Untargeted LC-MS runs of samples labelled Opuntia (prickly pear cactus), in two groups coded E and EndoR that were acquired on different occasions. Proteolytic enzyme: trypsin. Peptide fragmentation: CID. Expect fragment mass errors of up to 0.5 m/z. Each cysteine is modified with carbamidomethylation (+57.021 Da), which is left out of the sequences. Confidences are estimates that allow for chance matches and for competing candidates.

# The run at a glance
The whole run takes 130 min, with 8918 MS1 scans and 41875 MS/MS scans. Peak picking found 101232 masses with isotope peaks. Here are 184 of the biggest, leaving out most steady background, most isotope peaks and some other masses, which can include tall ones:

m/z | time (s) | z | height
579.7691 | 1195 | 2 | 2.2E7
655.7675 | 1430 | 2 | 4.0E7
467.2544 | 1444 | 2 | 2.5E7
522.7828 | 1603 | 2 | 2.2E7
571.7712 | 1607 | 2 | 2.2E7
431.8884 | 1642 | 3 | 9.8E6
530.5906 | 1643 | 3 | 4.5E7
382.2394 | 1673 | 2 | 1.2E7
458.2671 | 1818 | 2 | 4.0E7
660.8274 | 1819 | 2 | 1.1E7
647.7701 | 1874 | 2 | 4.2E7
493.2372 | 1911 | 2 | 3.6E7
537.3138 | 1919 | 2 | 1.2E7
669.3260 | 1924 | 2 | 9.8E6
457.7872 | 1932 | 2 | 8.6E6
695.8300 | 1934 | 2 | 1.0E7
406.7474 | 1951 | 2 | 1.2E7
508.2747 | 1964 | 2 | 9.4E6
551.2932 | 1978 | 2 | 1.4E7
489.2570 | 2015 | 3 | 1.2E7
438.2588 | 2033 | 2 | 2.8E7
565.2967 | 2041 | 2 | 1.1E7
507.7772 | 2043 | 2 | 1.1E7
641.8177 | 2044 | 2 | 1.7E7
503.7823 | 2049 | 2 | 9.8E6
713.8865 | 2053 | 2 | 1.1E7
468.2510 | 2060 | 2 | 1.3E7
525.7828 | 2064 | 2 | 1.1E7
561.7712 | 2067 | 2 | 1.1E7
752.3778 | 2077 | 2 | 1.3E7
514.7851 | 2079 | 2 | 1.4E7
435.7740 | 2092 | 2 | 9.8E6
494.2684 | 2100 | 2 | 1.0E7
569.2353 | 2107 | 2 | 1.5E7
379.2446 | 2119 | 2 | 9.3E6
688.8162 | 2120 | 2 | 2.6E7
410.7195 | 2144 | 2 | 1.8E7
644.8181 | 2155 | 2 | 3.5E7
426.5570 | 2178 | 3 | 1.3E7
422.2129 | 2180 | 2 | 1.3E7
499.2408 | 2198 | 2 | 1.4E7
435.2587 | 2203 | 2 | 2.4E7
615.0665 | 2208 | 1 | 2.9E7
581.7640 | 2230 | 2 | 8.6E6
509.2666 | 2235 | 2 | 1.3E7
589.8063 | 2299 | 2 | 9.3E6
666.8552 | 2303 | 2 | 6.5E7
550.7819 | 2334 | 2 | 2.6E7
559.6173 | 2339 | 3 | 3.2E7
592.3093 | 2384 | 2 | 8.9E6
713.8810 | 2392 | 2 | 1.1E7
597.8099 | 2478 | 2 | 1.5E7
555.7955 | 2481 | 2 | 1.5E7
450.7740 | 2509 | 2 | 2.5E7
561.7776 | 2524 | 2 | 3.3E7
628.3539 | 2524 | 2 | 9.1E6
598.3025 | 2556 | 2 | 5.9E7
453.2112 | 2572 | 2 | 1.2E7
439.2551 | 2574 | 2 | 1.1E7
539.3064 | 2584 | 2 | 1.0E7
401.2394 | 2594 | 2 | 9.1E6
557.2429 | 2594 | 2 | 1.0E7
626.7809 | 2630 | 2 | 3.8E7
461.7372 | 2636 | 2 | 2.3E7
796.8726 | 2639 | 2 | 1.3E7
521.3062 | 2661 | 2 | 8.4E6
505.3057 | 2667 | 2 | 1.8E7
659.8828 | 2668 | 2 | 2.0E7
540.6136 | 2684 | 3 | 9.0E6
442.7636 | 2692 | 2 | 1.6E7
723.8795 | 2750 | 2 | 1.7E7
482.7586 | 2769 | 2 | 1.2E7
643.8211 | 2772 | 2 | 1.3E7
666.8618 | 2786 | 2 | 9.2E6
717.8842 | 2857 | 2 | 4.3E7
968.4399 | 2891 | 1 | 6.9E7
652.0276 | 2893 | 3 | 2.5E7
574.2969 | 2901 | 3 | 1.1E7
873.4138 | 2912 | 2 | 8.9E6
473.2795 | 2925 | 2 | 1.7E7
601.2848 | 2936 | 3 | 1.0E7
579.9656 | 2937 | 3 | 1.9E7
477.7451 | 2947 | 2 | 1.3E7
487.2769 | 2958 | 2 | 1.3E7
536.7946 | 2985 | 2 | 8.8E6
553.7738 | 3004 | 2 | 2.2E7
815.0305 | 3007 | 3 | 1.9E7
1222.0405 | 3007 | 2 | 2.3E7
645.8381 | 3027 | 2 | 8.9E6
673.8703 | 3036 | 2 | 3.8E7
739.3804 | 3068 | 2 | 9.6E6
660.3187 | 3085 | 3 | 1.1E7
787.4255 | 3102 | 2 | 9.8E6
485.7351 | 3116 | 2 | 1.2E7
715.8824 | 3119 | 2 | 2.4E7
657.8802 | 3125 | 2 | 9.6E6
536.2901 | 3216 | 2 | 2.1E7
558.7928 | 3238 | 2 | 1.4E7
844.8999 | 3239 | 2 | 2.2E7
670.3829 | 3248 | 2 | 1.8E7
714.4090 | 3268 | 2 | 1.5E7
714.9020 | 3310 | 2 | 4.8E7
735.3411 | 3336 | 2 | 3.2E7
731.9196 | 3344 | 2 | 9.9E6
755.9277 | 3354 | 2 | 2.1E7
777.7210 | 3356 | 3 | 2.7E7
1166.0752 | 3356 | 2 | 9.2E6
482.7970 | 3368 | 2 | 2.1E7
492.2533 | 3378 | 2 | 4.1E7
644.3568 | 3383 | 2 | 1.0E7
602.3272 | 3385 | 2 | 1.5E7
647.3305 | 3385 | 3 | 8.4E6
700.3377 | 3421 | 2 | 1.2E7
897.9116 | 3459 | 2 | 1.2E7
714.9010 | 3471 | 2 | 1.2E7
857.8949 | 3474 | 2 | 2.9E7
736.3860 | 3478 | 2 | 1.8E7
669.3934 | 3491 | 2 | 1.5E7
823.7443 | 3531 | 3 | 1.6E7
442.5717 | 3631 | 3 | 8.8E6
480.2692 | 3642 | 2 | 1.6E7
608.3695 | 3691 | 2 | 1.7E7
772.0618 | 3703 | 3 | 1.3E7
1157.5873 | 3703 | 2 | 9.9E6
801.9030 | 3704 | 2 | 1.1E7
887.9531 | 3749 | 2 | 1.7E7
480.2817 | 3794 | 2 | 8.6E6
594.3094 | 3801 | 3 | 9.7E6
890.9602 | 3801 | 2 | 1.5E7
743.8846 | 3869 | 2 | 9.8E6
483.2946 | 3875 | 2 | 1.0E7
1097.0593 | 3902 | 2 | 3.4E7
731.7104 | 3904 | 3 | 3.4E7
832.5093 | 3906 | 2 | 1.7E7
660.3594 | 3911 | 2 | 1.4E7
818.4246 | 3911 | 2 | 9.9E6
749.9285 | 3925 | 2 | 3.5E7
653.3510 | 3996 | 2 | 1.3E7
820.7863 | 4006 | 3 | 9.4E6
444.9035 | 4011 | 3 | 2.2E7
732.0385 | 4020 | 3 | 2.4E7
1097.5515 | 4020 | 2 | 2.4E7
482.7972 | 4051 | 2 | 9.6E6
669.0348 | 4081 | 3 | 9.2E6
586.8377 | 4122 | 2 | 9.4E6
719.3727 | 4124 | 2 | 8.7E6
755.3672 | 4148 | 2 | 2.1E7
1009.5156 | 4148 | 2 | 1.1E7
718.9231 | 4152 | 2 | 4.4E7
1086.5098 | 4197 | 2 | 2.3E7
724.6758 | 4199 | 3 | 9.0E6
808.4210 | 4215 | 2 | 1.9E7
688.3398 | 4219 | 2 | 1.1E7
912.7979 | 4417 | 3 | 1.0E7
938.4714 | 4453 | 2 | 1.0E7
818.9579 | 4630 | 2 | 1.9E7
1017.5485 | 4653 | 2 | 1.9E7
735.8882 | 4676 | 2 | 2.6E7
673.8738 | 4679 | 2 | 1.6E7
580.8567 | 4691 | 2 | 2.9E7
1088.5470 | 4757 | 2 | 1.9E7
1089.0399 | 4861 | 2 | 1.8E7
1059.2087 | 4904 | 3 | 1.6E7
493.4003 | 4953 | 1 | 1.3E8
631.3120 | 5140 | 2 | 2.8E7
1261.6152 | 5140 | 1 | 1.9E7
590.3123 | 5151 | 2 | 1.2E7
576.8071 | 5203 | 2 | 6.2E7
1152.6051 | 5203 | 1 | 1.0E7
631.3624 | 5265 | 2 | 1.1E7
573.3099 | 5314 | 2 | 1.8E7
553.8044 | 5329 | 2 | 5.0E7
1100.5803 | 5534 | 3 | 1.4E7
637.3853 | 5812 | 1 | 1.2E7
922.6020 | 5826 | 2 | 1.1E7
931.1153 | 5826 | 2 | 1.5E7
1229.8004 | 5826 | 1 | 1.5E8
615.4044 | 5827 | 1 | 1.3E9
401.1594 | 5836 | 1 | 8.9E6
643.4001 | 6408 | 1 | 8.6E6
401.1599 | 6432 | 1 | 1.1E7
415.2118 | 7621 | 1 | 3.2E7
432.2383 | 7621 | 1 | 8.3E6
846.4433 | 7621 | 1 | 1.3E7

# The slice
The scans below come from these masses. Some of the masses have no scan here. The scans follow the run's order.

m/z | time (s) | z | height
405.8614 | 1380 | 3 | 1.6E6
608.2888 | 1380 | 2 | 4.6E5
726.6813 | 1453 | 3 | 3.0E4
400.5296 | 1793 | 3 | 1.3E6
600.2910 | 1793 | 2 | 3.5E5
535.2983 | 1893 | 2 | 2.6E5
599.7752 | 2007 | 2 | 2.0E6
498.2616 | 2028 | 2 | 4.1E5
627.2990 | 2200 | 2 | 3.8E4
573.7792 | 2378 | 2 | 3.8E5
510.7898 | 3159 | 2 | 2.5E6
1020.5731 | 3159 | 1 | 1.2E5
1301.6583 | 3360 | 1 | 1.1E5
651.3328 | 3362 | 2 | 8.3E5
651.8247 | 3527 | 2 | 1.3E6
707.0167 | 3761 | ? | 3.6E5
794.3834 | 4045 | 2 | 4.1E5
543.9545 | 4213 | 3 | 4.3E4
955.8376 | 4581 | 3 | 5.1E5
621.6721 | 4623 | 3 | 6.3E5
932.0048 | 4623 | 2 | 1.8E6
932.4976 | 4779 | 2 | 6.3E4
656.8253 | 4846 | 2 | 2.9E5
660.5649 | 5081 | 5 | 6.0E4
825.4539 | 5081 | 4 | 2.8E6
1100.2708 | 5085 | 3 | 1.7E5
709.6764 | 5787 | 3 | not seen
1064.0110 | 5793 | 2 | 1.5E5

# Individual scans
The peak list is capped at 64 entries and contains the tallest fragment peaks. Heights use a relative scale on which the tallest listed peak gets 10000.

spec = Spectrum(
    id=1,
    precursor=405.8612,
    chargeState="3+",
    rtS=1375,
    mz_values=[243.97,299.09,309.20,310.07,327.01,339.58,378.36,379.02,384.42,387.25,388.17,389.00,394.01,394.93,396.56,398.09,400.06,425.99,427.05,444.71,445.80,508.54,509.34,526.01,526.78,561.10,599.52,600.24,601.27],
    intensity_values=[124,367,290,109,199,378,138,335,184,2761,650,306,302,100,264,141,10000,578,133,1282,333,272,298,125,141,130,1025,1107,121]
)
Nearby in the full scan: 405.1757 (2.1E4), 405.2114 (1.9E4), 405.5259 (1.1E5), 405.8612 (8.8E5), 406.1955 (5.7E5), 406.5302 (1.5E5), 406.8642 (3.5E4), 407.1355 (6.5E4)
Best hit: QAGWGVM(+15.99)ASHR (90%)
Labelled peaks:
  400.06 precursor-H2O(3+)
  387.25 y7(2+)
  600.24 y5-NH3
  599.52 b6
  309.20 y5(2+)
  601.27 y5-NH3 iso1

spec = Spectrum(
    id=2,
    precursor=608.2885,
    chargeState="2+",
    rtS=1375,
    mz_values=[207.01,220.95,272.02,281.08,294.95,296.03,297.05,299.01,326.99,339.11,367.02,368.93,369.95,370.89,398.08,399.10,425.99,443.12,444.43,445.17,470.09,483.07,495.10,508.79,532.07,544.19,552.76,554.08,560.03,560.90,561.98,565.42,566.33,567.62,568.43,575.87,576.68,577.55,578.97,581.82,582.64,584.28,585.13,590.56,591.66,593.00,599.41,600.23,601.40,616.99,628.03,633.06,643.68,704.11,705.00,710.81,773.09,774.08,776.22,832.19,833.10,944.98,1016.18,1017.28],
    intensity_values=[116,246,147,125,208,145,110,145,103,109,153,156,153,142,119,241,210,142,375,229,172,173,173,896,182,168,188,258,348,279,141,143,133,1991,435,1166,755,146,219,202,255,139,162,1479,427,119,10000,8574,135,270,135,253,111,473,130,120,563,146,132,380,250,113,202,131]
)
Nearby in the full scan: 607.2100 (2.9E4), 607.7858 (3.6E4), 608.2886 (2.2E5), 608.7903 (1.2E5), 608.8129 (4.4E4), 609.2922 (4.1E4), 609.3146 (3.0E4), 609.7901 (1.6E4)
Best hit: QAGWGVM(+15.99)ASHR (95%)
Labelled peaks:
  599.41 precursor-H2O(2+)
  508.79 y9(2+)
  773.09 y7
  616.99 y5
  399.10 y3
  425.99 b4-NH3
  294.95 y2-NH3
  1016.18 y9
  774.08 y7 iso1
  1017.28 y9 iso1

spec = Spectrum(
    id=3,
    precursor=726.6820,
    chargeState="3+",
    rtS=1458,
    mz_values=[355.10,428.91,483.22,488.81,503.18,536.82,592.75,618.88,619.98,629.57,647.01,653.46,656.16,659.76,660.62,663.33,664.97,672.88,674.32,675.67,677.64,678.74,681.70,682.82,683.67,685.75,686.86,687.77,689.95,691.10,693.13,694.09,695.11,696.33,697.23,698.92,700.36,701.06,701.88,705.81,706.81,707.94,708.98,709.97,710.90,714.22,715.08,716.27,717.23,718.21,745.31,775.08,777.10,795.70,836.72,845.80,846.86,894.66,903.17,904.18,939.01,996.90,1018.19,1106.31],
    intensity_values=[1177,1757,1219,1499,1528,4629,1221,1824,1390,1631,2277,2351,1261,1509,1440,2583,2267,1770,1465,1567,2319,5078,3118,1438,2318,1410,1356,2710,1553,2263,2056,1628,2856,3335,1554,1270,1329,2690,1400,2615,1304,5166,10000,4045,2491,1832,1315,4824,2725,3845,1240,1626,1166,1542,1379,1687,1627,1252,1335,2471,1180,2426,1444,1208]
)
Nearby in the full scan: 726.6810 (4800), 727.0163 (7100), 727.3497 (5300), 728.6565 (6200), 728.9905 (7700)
Best hit: DADADTTSNSKPVTGSQSQLR (99%)
Labelled peaks:
  536.82 y10(2+)
  718.21 y6
  795.70 y15(2+)
  503.18 y4
  700.36 y6-H2O
  939.01 y18(2+)
  355.10 b4-H2O

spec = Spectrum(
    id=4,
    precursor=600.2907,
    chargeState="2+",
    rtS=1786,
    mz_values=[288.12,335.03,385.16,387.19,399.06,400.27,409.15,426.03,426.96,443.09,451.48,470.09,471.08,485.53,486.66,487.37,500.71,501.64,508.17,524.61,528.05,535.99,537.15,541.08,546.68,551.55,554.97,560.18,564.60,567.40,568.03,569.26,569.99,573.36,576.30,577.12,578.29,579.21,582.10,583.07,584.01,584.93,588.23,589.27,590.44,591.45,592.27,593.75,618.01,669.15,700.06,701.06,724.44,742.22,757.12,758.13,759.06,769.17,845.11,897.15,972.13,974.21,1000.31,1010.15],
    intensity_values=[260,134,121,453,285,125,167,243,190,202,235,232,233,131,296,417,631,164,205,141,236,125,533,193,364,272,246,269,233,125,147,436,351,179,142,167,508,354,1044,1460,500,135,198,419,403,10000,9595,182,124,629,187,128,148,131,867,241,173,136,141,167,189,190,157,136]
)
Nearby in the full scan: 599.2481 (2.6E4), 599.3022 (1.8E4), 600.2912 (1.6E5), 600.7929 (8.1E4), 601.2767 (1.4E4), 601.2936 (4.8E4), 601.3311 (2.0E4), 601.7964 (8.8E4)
Relative to scan 2, the neutral mass is about 16.00 Da lighter. Recurring here: scan 2's y3. Moved by the same mass, divided by the ion's charge: scan 2's y7 to 757.12, y9(2+) to 500.71.
Best hit: QAGWGVMASHR (95%)
Labelled peaks:
  591.45 precursor-H2O(2+)
  583.07 y5-H2O
  582.10 b6-NH3
  757.12 y7
  500.71 y9(2+)
  584.01 y5-H2O iso1
  399.06 y3
  426.03 b4-NH3
  758.13 y7 iso1
  470.09 y4
  443.09 b4

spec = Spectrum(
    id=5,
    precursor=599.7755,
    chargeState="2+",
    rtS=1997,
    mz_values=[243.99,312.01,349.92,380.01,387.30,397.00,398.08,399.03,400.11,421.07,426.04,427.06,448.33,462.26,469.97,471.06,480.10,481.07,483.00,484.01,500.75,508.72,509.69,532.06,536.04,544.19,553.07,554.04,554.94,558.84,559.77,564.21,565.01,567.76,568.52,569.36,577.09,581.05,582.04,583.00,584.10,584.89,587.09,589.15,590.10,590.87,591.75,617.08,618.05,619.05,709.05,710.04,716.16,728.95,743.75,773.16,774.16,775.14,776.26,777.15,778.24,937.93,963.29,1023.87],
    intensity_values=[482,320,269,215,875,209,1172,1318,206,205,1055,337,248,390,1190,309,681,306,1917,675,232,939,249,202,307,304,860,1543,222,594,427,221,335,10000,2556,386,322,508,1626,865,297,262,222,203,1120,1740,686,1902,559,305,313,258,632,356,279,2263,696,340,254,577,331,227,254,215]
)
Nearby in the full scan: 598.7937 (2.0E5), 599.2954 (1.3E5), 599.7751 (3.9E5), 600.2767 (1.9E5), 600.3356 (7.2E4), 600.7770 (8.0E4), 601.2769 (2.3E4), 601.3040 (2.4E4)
Relative to scan 2, the neutral mass is about 17.03 Da lighter. Shared peaks include scan 2's y3, y5, y7 and y9(2+).
Best hit: (-17.03)-QAGWGVM(+15.99)ASHR (99%)
Labelled peaks:
  773.16 y7
  483.00 b5
  617.08 y5
  590.87 precursor-H2O(2+)
  582.04 b6
  399.03 y3
  469.97 y4
  398.08 a4
  426.04 b4
  508.72 y9(2+)
  387.30 y7(2+)
  774.16 y7 iso1
  484.01 b5 iso1
  716.16 y6
  618.05 y5 iso1
  427.06 b4 iso1
  565.01 b6-NH3
  312.01 y2
  471.06 y4 iso1
  400.11 y3 iso1

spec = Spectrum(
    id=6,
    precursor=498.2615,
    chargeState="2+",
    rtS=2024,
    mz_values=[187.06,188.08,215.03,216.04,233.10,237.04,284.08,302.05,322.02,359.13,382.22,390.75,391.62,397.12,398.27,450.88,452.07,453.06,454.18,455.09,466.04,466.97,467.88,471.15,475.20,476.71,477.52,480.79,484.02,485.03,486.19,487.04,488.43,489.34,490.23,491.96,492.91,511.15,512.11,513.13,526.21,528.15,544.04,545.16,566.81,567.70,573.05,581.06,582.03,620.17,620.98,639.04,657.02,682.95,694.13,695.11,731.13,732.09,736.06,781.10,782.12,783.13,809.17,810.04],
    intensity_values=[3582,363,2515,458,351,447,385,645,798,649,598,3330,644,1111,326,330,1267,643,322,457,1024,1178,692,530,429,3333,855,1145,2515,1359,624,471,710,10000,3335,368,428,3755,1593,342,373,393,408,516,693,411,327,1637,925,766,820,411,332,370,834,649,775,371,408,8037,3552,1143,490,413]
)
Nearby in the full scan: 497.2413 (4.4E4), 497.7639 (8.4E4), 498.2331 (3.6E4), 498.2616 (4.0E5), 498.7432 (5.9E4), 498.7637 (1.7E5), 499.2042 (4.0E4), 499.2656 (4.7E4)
Best hit: TLSIEYNR (90%)
Labelled peaks:
  489.34 precursor-H2O(2+)
  781.10 y6
  187.06 a2
  782.12 y6 iso1
  215.03 b2
  581.06 y4
  452.07 y3
  397.12 b4-H2O
  694.13 y5
  302.05 b3
  544.04 b5
  284.08 b3-H2O
  398.27 b4-H2O iso1

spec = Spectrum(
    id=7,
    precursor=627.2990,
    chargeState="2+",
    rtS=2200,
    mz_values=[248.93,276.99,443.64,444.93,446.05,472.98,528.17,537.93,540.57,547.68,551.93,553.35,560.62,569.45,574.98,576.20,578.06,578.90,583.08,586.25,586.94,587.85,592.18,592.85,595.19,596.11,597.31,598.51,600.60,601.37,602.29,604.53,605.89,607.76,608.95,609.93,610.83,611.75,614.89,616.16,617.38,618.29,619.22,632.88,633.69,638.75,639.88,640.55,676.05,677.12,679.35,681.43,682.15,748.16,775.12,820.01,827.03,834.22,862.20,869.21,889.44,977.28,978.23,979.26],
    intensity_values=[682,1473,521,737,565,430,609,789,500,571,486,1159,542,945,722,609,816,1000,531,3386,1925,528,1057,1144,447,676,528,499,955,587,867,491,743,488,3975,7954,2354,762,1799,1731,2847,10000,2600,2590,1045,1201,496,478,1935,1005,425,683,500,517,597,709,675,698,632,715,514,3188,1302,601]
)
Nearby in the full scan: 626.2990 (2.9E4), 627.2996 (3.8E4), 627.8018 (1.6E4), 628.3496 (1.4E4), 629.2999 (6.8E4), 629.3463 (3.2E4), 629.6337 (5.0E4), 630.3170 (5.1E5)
Best hit: FEDSVTEAVEK (99%)
Labelled peaks:
  618.29 precursor-H2O(2+)
  977.28 y9
  676.05 y6
  276.99 b2
  677.12 y6 iso1
  578.06 b5
  248.93 a2
  775.12 y7

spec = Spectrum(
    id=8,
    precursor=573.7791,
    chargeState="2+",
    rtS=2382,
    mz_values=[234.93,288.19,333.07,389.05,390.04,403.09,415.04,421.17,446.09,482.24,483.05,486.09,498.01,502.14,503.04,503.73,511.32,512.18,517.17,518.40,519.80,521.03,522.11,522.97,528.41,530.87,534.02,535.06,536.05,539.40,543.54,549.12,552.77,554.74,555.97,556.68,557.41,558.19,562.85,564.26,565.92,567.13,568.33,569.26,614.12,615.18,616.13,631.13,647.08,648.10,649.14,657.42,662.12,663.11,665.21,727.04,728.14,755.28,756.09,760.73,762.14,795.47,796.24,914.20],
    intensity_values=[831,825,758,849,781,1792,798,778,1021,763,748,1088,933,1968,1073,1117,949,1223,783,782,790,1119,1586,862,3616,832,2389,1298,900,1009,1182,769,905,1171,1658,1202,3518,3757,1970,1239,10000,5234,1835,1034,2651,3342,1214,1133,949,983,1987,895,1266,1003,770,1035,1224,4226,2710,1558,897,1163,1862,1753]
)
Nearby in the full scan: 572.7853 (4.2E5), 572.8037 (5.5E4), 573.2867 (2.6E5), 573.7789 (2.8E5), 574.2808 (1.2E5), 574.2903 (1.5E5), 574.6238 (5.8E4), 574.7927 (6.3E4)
Best hit: no reliable match

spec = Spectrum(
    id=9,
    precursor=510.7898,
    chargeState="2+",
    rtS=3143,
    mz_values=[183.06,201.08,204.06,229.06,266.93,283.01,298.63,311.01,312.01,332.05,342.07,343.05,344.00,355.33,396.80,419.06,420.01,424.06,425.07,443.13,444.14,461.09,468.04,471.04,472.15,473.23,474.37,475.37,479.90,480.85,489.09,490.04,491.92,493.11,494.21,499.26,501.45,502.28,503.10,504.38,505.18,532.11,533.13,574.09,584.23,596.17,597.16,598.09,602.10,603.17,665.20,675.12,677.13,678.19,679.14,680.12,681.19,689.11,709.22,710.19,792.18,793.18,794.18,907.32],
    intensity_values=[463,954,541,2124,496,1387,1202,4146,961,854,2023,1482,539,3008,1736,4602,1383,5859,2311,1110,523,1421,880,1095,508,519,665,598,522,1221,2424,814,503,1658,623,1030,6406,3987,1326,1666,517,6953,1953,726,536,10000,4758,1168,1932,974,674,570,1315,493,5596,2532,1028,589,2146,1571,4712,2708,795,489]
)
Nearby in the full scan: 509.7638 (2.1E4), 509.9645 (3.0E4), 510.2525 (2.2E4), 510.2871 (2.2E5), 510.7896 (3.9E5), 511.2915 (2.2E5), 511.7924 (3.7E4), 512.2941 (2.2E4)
Best hit: LDLFLSQGK (99%)
Labelled peaks:
  532.11 y5
  501.45 precursor-H2O(2+)
  679.14 y6
  792.18 y7
  419.06 y4
  793.18 y7 iso1
  680.12 y6 iso1
  489.09 b4
  229.06 b2
  342.07 b3
  533.13 y5 iso1
  602.10 b5
  396.80 y7(2+)
  420.01 y4 iso1
  471.04 b4-H2O
  603.17 b5 iso1
  201.08 a2 or y4-H2O(2+)
  332.05 y3
  490.04 b4 iso1
  574.09 a5
  689.11 b6
  204.06 y2
  584.23 b5-H2O
  907.32 y8

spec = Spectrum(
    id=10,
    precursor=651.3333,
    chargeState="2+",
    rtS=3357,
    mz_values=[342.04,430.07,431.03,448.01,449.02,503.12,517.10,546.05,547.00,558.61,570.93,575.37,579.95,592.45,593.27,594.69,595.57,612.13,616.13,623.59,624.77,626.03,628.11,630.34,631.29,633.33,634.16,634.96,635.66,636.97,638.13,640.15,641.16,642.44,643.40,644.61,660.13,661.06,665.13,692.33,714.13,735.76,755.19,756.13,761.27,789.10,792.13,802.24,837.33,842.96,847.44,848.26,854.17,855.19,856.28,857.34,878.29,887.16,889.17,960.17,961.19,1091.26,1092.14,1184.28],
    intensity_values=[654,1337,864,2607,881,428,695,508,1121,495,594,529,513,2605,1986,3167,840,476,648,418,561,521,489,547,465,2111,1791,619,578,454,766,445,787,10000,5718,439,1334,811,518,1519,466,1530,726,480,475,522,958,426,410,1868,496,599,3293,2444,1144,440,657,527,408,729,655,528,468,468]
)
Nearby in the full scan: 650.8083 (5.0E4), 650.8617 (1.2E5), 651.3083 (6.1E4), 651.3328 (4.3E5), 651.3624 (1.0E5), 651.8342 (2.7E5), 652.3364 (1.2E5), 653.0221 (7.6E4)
Best hit: ELVNGELVDNTV (99%)
Labelled peaks:
  642.44 precursor-H2O(2+)
  854.17 b8
  448.01 y4
  430.07 y4-H2O
  660.13 y6
  547.00 y5
  449.02 y4 iso1
  960.17 y9
  755.19 b7
  342.04 b3
  789.10 y7
  1184.28 b11
  837.33 b8-NH3

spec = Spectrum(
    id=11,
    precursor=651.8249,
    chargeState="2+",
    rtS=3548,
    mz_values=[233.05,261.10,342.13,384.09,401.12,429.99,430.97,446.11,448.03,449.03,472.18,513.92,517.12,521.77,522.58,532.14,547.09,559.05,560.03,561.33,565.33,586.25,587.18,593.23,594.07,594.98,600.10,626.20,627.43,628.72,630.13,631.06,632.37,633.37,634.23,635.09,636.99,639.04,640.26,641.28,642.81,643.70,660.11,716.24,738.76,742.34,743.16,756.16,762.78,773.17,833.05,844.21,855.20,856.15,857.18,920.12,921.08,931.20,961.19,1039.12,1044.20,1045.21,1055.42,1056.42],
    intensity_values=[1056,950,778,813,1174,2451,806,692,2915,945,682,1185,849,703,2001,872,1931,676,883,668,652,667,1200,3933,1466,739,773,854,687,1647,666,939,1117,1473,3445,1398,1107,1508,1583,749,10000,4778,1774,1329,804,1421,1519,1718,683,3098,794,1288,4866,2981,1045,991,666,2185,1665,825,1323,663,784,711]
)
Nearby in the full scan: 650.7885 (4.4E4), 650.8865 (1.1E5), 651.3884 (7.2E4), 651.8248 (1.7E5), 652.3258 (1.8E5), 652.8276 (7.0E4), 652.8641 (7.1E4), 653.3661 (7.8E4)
Best hit: ELVN(+0.98)GELVDNTV (50%)
Labelled peaks:
  642.81 precursor-H2O(2+)
  855.20 b8
  856.15 b8 iso1
  448.03 y4
  429.99 y4-H2O
  547.09 y5
  660.11 y6
  756.16 b7
  961.19 y9
  513.92 b5
  449.03 y4 iso1
  342.13 b3

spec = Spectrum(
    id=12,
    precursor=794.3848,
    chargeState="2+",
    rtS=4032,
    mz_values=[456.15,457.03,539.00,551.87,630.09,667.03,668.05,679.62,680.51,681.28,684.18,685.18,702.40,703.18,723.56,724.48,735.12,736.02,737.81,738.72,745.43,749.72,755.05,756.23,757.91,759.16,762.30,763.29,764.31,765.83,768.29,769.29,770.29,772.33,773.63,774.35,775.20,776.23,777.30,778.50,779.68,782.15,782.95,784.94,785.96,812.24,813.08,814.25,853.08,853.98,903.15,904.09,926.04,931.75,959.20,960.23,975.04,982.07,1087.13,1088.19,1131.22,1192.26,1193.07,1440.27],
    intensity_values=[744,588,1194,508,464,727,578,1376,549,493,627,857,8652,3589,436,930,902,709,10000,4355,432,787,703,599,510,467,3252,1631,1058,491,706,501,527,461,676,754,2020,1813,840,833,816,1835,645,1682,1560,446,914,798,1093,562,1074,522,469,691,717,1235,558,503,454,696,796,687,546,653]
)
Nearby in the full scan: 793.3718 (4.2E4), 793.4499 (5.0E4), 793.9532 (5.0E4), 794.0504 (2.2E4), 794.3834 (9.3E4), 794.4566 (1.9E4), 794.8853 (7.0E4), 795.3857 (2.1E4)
Best hit: no reliable match

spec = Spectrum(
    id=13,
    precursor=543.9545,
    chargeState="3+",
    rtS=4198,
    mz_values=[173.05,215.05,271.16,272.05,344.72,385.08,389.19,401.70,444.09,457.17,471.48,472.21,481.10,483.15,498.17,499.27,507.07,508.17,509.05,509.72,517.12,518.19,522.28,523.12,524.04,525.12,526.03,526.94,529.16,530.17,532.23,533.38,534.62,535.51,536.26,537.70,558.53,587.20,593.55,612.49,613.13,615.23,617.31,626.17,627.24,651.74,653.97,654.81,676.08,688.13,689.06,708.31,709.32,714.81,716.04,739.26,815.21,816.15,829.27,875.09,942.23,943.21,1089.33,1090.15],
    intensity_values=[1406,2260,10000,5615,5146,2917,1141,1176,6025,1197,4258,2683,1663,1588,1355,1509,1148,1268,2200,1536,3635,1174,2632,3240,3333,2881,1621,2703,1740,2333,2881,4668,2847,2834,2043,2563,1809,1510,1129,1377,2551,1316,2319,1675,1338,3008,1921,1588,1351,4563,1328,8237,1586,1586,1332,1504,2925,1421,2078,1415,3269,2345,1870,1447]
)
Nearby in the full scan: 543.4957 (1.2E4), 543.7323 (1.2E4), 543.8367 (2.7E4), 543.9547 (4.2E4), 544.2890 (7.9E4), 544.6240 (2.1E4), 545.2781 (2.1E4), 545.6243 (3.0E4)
Best hit: DVIEGVSEIFPPTAR (99%)
Labelled peaks:
  271.16 y5(2+)
  708.31 y13(2+)
  444.09 y4
  344.72 y6(2+)
  688.13 y6
  471.48 b9(2+)
  942.23 b9
  651.74 y12(2+)
  613.13 b6
  943.21 b9 iso1
  215.05 b2
  509.05 y9(2+)
  829.27 b8
  1089.33 b10
  558.53 y10(2+)
  587.20 y11(2+)
  1090.15 b10 iso1
  689.06 y6 iso1
  593.55 b11(2+)

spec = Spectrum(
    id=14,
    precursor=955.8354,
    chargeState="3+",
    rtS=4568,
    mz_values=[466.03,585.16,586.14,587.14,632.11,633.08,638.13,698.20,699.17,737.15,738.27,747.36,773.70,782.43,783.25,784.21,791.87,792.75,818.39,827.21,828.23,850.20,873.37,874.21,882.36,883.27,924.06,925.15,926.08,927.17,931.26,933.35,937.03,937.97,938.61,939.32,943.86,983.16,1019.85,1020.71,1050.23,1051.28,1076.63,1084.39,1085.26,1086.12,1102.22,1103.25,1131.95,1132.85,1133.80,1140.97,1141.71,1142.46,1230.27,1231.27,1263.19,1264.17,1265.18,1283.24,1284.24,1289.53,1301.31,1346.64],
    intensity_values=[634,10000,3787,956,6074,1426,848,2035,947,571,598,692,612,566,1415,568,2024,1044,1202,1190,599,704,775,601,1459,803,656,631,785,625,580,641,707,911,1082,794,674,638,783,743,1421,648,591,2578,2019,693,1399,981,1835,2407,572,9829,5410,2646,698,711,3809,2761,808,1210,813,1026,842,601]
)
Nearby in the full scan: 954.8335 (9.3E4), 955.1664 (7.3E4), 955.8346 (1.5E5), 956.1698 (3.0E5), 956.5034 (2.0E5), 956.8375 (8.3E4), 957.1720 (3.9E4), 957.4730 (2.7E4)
Best hit: AFISHNLSLGDQPLAAQFQEIPAELR (90%)
Labelled peaks:
  585.16 y5
  1140.97 b21(2+)
  586.14 y5 iso1
  1084.39 b20(2+) or y9-H2O
  698.20 y6
  791.87 y14(2+)
  1131.95 b21-H2O(2+)
  882.36 b17(2+)
  783.25 b7
  818.39 b16(2+)
  827.21 y7
  1289.53 b24(2+)
  699.17 y6 iso1
  1019.85 b19(2+)
  873.37 b17-H2O(2+)
  747.36 b14(2+)
  773.70 b15-H2O(2+)
  828.23 y7 iso1
  738.27 b14-H2O(2+)
  784.21 b7 iso1

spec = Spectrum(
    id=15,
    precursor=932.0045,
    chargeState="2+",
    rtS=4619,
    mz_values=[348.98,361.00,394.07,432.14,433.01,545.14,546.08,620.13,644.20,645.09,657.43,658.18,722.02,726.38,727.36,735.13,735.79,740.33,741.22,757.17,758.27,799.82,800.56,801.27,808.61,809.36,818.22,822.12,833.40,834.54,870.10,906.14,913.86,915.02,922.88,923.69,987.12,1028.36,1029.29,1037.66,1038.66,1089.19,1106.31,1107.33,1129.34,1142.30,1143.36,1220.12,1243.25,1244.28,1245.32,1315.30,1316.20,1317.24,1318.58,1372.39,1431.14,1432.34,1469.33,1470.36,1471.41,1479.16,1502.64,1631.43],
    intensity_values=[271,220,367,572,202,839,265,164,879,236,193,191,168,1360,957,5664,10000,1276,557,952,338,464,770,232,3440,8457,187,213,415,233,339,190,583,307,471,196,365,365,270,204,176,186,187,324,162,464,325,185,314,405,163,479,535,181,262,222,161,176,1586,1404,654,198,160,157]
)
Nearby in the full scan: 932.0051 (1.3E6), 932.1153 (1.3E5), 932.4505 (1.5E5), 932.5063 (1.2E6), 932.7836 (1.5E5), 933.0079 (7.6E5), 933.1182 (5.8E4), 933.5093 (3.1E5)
Best hit: FVFPETNTGIIVLAEGR (99%)
Labelled peaks:
  735.79 y14(2+)
  809.36 y15(2+)
  1469.33 y14
  1470.36 y14 iso1
  726.38 y14-H2O(2+)
  740.33 y7-NH3
  757.17 y7
  644.20 y6
  545.14 y5
  432.14 y4
  741.22 y7-NH3 iso1
  922.88 precursor-H2O(2+)
  799.82 y15-H2O(2+)
  394.07 b3
  1028.36 y10
  758.27 y7 iso1
  1029.29 y10 iso1
  546.08 y5 iso1
  1318.58 b12
  645.09 y6 iso1
  361.00 y3
  433.01 y4 iso1
  1502.64 b14

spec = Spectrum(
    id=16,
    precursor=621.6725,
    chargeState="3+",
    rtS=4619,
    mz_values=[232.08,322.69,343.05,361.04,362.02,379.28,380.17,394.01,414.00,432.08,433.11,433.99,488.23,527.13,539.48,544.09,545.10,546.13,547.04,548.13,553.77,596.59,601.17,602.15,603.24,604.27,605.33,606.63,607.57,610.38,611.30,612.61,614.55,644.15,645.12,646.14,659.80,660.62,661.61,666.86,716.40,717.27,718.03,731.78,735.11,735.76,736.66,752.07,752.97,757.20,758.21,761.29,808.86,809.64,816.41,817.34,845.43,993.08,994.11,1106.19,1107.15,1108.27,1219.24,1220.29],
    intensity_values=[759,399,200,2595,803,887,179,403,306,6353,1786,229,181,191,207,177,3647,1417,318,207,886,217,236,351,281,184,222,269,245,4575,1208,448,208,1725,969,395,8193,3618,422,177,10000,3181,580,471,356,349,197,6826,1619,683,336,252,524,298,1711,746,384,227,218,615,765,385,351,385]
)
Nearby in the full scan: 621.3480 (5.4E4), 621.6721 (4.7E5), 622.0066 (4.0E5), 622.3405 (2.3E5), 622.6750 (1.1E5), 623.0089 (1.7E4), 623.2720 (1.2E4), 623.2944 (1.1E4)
The same neutral mass as scan 15, at another charge and at about the same time. Recurring here: scan 15's b3, y3, y4, y5, y6, y7 and y15(2+).
Best hit: FVFPETNTGIIVLAEGR (99%)
Labelled peaks:
  716.40 b13(2+)
  659.80 b12(2+)
  752.07 b14(2+)
  432.08 y4
  610.38 b11(2+)
  545.10 y5
  361.04 y3
  433.11 y4 iso1
  644.15 y6
  816.41 b15(2+)
  546.13 y5 iso1
  379.28 y7(2+)
  553.77 b10(2+)
  362.02 y3 iso1
  232.08 y2
  757.20 y7
  808.86 y15(2+)
  394.01 b3
  322.69 y6(2+)
  602.15 b5-H2O
  758.21 y7 iso1
  414.00 y4-H2O
  601.17 b11-H2O(2+)
  343.05 y3-H2O

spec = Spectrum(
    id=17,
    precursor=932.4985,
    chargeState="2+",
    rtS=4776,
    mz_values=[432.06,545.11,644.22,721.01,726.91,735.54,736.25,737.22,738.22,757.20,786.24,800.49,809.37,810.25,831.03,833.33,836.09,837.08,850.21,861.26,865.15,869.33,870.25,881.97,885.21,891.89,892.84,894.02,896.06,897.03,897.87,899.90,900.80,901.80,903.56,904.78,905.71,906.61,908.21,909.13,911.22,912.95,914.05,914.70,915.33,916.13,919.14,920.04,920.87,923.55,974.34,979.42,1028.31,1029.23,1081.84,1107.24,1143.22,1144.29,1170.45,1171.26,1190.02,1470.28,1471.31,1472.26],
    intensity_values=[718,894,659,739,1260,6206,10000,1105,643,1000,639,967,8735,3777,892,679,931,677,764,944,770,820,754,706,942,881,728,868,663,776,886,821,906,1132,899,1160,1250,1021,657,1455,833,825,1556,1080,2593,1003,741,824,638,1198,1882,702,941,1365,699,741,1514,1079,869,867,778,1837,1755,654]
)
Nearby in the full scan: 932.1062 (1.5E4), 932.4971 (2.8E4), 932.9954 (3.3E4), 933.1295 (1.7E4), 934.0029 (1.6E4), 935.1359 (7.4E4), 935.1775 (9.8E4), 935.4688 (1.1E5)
Against scan 16, this peptide measures about 0.99 Da heavier. Shared peaks include that scan's y4, y5, y6 and y7.
Best hit: FVFPETN(+0.98)TGIIVLAEGR (95%)
Labelled peaks:
  736.25 y14(2+)
  809.37 y15(2+)
  1470.28 y14
  1471.31 y14 iso1
  1143.22 y11
  909.13 a8 or y9-H2O
  1144.29 y11 iso1
  757.20 y7
  1028.31 y10
  836.09 b7
  545.11 y5
  920.04 b8-NH3
  919.14 b8-H2O
  1107.24 b10
  721.01 b6
  432.06 y4
  644.22 y6

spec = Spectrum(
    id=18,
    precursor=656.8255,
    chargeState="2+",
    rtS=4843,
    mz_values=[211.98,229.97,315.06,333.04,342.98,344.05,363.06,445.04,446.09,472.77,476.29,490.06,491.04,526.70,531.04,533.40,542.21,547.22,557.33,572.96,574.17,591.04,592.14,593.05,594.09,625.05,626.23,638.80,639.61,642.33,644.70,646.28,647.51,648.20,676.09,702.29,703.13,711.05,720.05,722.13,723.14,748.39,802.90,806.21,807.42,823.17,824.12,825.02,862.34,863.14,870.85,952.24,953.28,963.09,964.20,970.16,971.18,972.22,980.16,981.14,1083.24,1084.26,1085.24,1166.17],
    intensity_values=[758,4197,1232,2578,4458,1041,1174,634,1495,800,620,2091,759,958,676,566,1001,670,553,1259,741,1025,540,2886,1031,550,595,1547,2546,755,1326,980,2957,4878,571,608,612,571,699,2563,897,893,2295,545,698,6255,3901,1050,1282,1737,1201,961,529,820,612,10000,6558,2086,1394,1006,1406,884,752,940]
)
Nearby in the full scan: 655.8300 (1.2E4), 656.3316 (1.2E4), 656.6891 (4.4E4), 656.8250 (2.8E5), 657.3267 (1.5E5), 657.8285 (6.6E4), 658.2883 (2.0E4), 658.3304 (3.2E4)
Best hit: DNIFTEFLGEK (99%)
Labelled peaks:
  970.16 y8
  971.18 y8 iso1
  823.17 y7
  342.98 b3
  229.97 b2
  824.12 y7 iso1
  647.51 precursor-H2O(2+)
  593.05 y5
  333.04 y3
  722.13 y6
  490.06 b4
  446.09 y4
  1083.24 y9
  980.16 b8
  572.96 b5-H2O
  315.06 a3 or y3-H2O
  594.09 y5 iso1
  591.04 b5
  981.14 b8 iso1
  542.21 y9(2+)
  952.24 y8-H2O or a8
  1166.17 b10
  723.14 y6 iso1
  1084.26 y9 iso1
  963.09 b8-NH3
  491.04 b4 iso1
  211.98 b2-H2O
  720.05 b6
  703.13 b6-NH3
  964.20 b8-NH3 iso1
  702.29 b6-H2O
  806.21 y7-NH3

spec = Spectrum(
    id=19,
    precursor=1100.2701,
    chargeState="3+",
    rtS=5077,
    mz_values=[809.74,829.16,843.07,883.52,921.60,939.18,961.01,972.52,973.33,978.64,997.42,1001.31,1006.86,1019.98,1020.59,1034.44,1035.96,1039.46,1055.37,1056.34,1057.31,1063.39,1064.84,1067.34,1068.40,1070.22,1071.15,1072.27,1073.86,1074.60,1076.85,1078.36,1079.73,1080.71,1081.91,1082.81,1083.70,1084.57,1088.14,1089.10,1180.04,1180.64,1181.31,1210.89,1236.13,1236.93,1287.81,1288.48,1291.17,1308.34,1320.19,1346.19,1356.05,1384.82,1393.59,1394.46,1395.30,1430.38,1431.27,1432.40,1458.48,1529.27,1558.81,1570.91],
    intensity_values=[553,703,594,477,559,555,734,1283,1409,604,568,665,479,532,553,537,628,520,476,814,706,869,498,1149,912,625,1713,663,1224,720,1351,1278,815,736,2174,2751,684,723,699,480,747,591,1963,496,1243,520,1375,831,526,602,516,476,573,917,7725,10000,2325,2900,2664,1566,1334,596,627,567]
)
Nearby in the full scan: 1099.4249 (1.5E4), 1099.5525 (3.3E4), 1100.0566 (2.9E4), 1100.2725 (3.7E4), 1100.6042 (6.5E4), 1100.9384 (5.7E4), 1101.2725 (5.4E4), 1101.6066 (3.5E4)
Best hit: ELAAKPDVDGFLVGGASLKPEFIDIINAATVK (90%)
Labelled peaks:
  1393.59 y27(2+)
  1287.81 y25(2+)
  972.52 y19(2+) or y28(3+)
  1236.13 b24(2+)
  1384.82 y27-H2O(2+) or a14
  1558.81 y14
  1180.64 y23(2+)

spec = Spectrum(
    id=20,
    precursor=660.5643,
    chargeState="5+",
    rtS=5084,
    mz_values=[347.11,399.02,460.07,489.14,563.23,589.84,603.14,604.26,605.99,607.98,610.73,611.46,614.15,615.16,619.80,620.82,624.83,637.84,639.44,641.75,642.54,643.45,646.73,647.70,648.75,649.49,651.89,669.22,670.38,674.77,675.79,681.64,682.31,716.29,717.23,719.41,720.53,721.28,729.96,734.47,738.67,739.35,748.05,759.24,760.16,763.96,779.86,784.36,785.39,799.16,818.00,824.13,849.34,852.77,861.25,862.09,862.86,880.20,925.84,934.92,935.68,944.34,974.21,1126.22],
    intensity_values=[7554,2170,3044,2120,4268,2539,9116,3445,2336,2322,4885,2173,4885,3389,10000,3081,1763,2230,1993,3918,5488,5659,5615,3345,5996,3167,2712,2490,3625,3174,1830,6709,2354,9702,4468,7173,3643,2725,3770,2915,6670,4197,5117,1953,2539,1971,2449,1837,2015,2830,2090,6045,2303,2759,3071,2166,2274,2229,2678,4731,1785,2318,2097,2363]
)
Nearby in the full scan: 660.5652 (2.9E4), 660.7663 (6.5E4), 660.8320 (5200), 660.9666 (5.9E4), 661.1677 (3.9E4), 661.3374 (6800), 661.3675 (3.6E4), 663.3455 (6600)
Best hit: ELAAKPDVDGFLVGGASLKPEFIDIINAATVK (90%)
Labelled peaks:
  716.29 y7
  603.14 y6
  347.11 y3
  719.41 y21(3+)
  824.13 b24(3+) or b8
  648.75 y19(3+)
  610.73 y17(3+)
  934.92 b19(2+)
  717.23 y7 iso1
  604.26 y6 iso1
  925.84 b19-H2O(2+)
  779.86 y14(2+) or b23-H2O(3+)
  944.34 y9
  880.20 y16(2+)
  489.14 y5

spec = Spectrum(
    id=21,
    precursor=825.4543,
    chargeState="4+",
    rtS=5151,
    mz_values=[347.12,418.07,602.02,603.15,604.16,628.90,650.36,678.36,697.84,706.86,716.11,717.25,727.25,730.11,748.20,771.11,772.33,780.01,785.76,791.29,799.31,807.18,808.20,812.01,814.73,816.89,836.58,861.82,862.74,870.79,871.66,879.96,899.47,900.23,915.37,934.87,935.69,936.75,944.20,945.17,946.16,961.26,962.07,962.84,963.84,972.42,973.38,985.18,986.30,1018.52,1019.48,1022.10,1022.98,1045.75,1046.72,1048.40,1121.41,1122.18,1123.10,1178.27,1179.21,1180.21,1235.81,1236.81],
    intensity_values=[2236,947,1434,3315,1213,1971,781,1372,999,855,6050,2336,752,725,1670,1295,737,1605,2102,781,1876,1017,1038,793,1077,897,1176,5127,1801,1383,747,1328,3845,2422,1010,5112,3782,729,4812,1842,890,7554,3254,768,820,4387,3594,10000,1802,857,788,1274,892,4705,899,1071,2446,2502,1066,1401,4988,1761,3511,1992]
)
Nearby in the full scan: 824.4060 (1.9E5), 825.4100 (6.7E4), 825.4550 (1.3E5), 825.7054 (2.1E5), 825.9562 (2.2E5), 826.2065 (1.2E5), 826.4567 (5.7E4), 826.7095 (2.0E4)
Same neutral mass as scan 20, at another charge. The peaks in common include scan 20's b19(2+), y3, y6, y7 and y16(2+).
Best hit: ELAAKPDVDGFLVGGASLKPEFIDIINAATVK (99%)
Labelled peaks:
  961.26 b28(3+)
  716.11 y7
  861.82 b25(3+) or b18-H2O(2+)
  934.87 b19(2+)
  944.20 y9 or y18(2+)
  972.42 y19(2+)
  899.47 b26(3+)
  1235.81 b24(2+)
  603.15 y6
  1121.41 b22(2+)
  717.25 y7 iso1
  347.12 y3
  785.76 b23(3+)
  628.90 b12(2+)
  748.20 b22(3+)
  1178.27 b23(2+)
  870.79 b18(2+) or y16-H2O(2+)
  678.36 b13(2+)
  879.96 y16(2+)
  1022.10 y20(2+)
  604.16 y6 iso1
  814.73 b17(2+)
  807.18 b8-NH3
  915.37 y17(2+)
  418.07 y4
  1018.52 b30(3+)
  706.86 b14(2+)

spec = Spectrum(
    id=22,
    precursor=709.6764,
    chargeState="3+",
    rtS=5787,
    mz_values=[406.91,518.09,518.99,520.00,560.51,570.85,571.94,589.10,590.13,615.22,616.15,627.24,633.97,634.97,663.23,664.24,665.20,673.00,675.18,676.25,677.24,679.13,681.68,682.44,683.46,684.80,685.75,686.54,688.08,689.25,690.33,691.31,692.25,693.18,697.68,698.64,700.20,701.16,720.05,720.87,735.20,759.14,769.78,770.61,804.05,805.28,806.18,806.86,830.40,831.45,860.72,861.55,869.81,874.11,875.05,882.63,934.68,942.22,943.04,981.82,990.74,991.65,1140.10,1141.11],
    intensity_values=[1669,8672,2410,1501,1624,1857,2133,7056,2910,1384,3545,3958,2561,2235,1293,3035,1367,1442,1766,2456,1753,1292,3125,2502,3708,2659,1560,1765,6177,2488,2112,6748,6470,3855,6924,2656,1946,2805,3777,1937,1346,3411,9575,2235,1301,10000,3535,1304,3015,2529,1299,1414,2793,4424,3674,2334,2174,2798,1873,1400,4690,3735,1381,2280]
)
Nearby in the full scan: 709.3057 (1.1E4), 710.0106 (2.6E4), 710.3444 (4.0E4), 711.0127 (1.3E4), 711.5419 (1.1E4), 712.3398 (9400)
Best hit: DQYLNTEEFLDAVAEELK (99%)
Labelled peaks:
  805.28 b14(2+)
  769.78 b13(2+)
  518.09 y4
  589.10 y5
  688.08 y6
  990.74 b17(2+)
  874.11 y8
  627.24 b10(2+)
  720.05 b12(2+)
  759.14 y7
  590.13 y5 iso1
  942.22 y16(2+)
  869.81 b15(2+)
  684.80 b11(2+)
  633.97 b5
  689.25 y6 iso1
  518.99 y4 iso1
  934.68 b16(2+)
  406.91 b3
  981.82 b17-H2O(2+)
  735.20 b6
  860.72 y15(2+) or b15-H2O(2+)

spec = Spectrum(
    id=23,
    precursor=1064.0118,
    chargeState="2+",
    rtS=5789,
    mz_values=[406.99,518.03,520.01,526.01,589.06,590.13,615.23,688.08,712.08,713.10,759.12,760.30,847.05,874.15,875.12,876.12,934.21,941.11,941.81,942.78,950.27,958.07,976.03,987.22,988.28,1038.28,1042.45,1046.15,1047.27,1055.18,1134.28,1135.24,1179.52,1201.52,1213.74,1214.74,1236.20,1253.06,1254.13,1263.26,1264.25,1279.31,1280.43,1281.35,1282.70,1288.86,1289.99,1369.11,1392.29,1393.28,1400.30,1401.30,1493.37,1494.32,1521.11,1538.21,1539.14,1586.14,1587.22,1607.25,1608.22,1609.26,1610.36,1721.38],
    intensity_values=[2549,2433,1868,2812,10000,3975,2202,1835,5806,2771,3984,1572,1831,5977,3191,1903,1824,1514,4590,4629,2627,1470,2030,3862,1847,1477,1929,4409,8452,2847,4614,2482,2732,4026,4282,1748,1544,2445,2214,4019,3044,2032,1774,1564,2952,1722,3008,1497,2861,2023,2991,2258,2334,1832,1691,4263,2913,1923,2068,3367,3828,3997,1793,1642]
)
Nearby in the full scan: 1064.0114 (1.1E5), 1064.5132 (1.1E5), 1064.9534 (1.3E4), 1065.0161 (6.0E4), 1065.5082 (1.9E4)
The same neutral mass as scan 22, in a different charge state and at about the same time. The peaks in common include scan 22's b3, y4, y5, y6, y7 and y8.
Best hit: DQYLNTEEFLDAVAEELK (99%)
Labelled peaks:
  589.06 y5
  874.15 y8
  942.78 y16(2+)
  1134.28 y10
  1538.21 b13
  1263.26 y11
  759.12 y7
  590.13 y5 iso1
  987.22 y9
  875.12 y8 iso1
  1264.25 y11 iso1
  1539.14 b13 iso1
  1392.29 y12
  406.99 b3
  1135.24 y10 iso1
  518.03 y4
  1493.37 y13
  976.03 b8-NH3
  1393.28 y12 iso1
  520.01 b4
  988.28 y9 iso1
  688.08 y6
  1494.32 y13 iso1
  847.05 b7-NH3
  1721.38 b15-NH3
  760.30 y7 iso1
  1236.20 b10-NH3

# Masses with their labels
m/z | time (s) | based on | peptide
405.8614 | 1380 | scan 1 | QAGWGVM(+15.99)ASHR
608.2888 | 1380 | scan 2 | QAGWGVM(+15.99)ASHR
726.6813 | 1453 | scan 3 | DADADTTSNSKPVTGSQSQLR
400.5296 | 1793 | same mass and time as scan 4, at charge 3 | QAGWGVMASHR
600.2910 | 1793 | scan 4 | QAGWGVMASHR
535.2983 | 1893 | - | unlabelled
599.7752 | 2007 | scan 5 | (-17.03)-QAGWGVM(+15.99)ASHR
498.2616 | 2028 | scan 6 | TLSIEYNR
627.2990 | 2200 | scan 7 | FEDSVTEAVEK
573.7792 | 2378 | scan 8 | unlabelled
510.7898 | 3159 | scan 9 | LDLFLSQGK
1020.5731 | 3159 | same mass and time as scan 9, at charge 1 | LDLFLSQGK
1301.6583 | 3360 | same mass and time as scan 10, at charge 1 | ELVNGELVDNTV
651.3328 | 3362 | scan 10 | ELVNGELVDNTV
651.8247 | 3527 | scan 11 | ELVN(+0.98)GELVDNTV (only a guess)
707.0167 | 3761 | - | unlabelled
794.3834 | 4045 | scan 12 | unlabelled
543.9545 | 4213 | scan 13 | DVIEGVSEIFPPTAR
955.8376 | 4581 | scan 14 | AFISHNLSLGDQPLAAQFQEIPAELR
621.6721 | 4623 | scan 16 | FVFPETNTGIIVLAEGR
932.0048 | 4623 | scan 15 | FVFPETNTGIIVLAEGR
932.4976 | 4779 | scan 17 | FVFPETN(+0.98)TGIIVLAEGR
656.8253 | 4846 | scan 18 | DNIFTEFLGEK
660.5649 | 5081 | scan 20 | ELAAKPDVDGFLVGGASLKPEFIDIINAATVK
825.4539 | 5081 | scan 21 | ELAAKPDVDGFLVGGASLKPEFIDIINAATVK
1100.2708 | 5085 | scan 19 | ELAAKPDVDGFLVGGASLKPEFIDIINAATVK
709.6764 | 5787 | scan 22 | DQYLNTEEFLDAVAEELK
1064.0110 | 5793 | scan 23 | DQYLNTEEFLDAVAEELK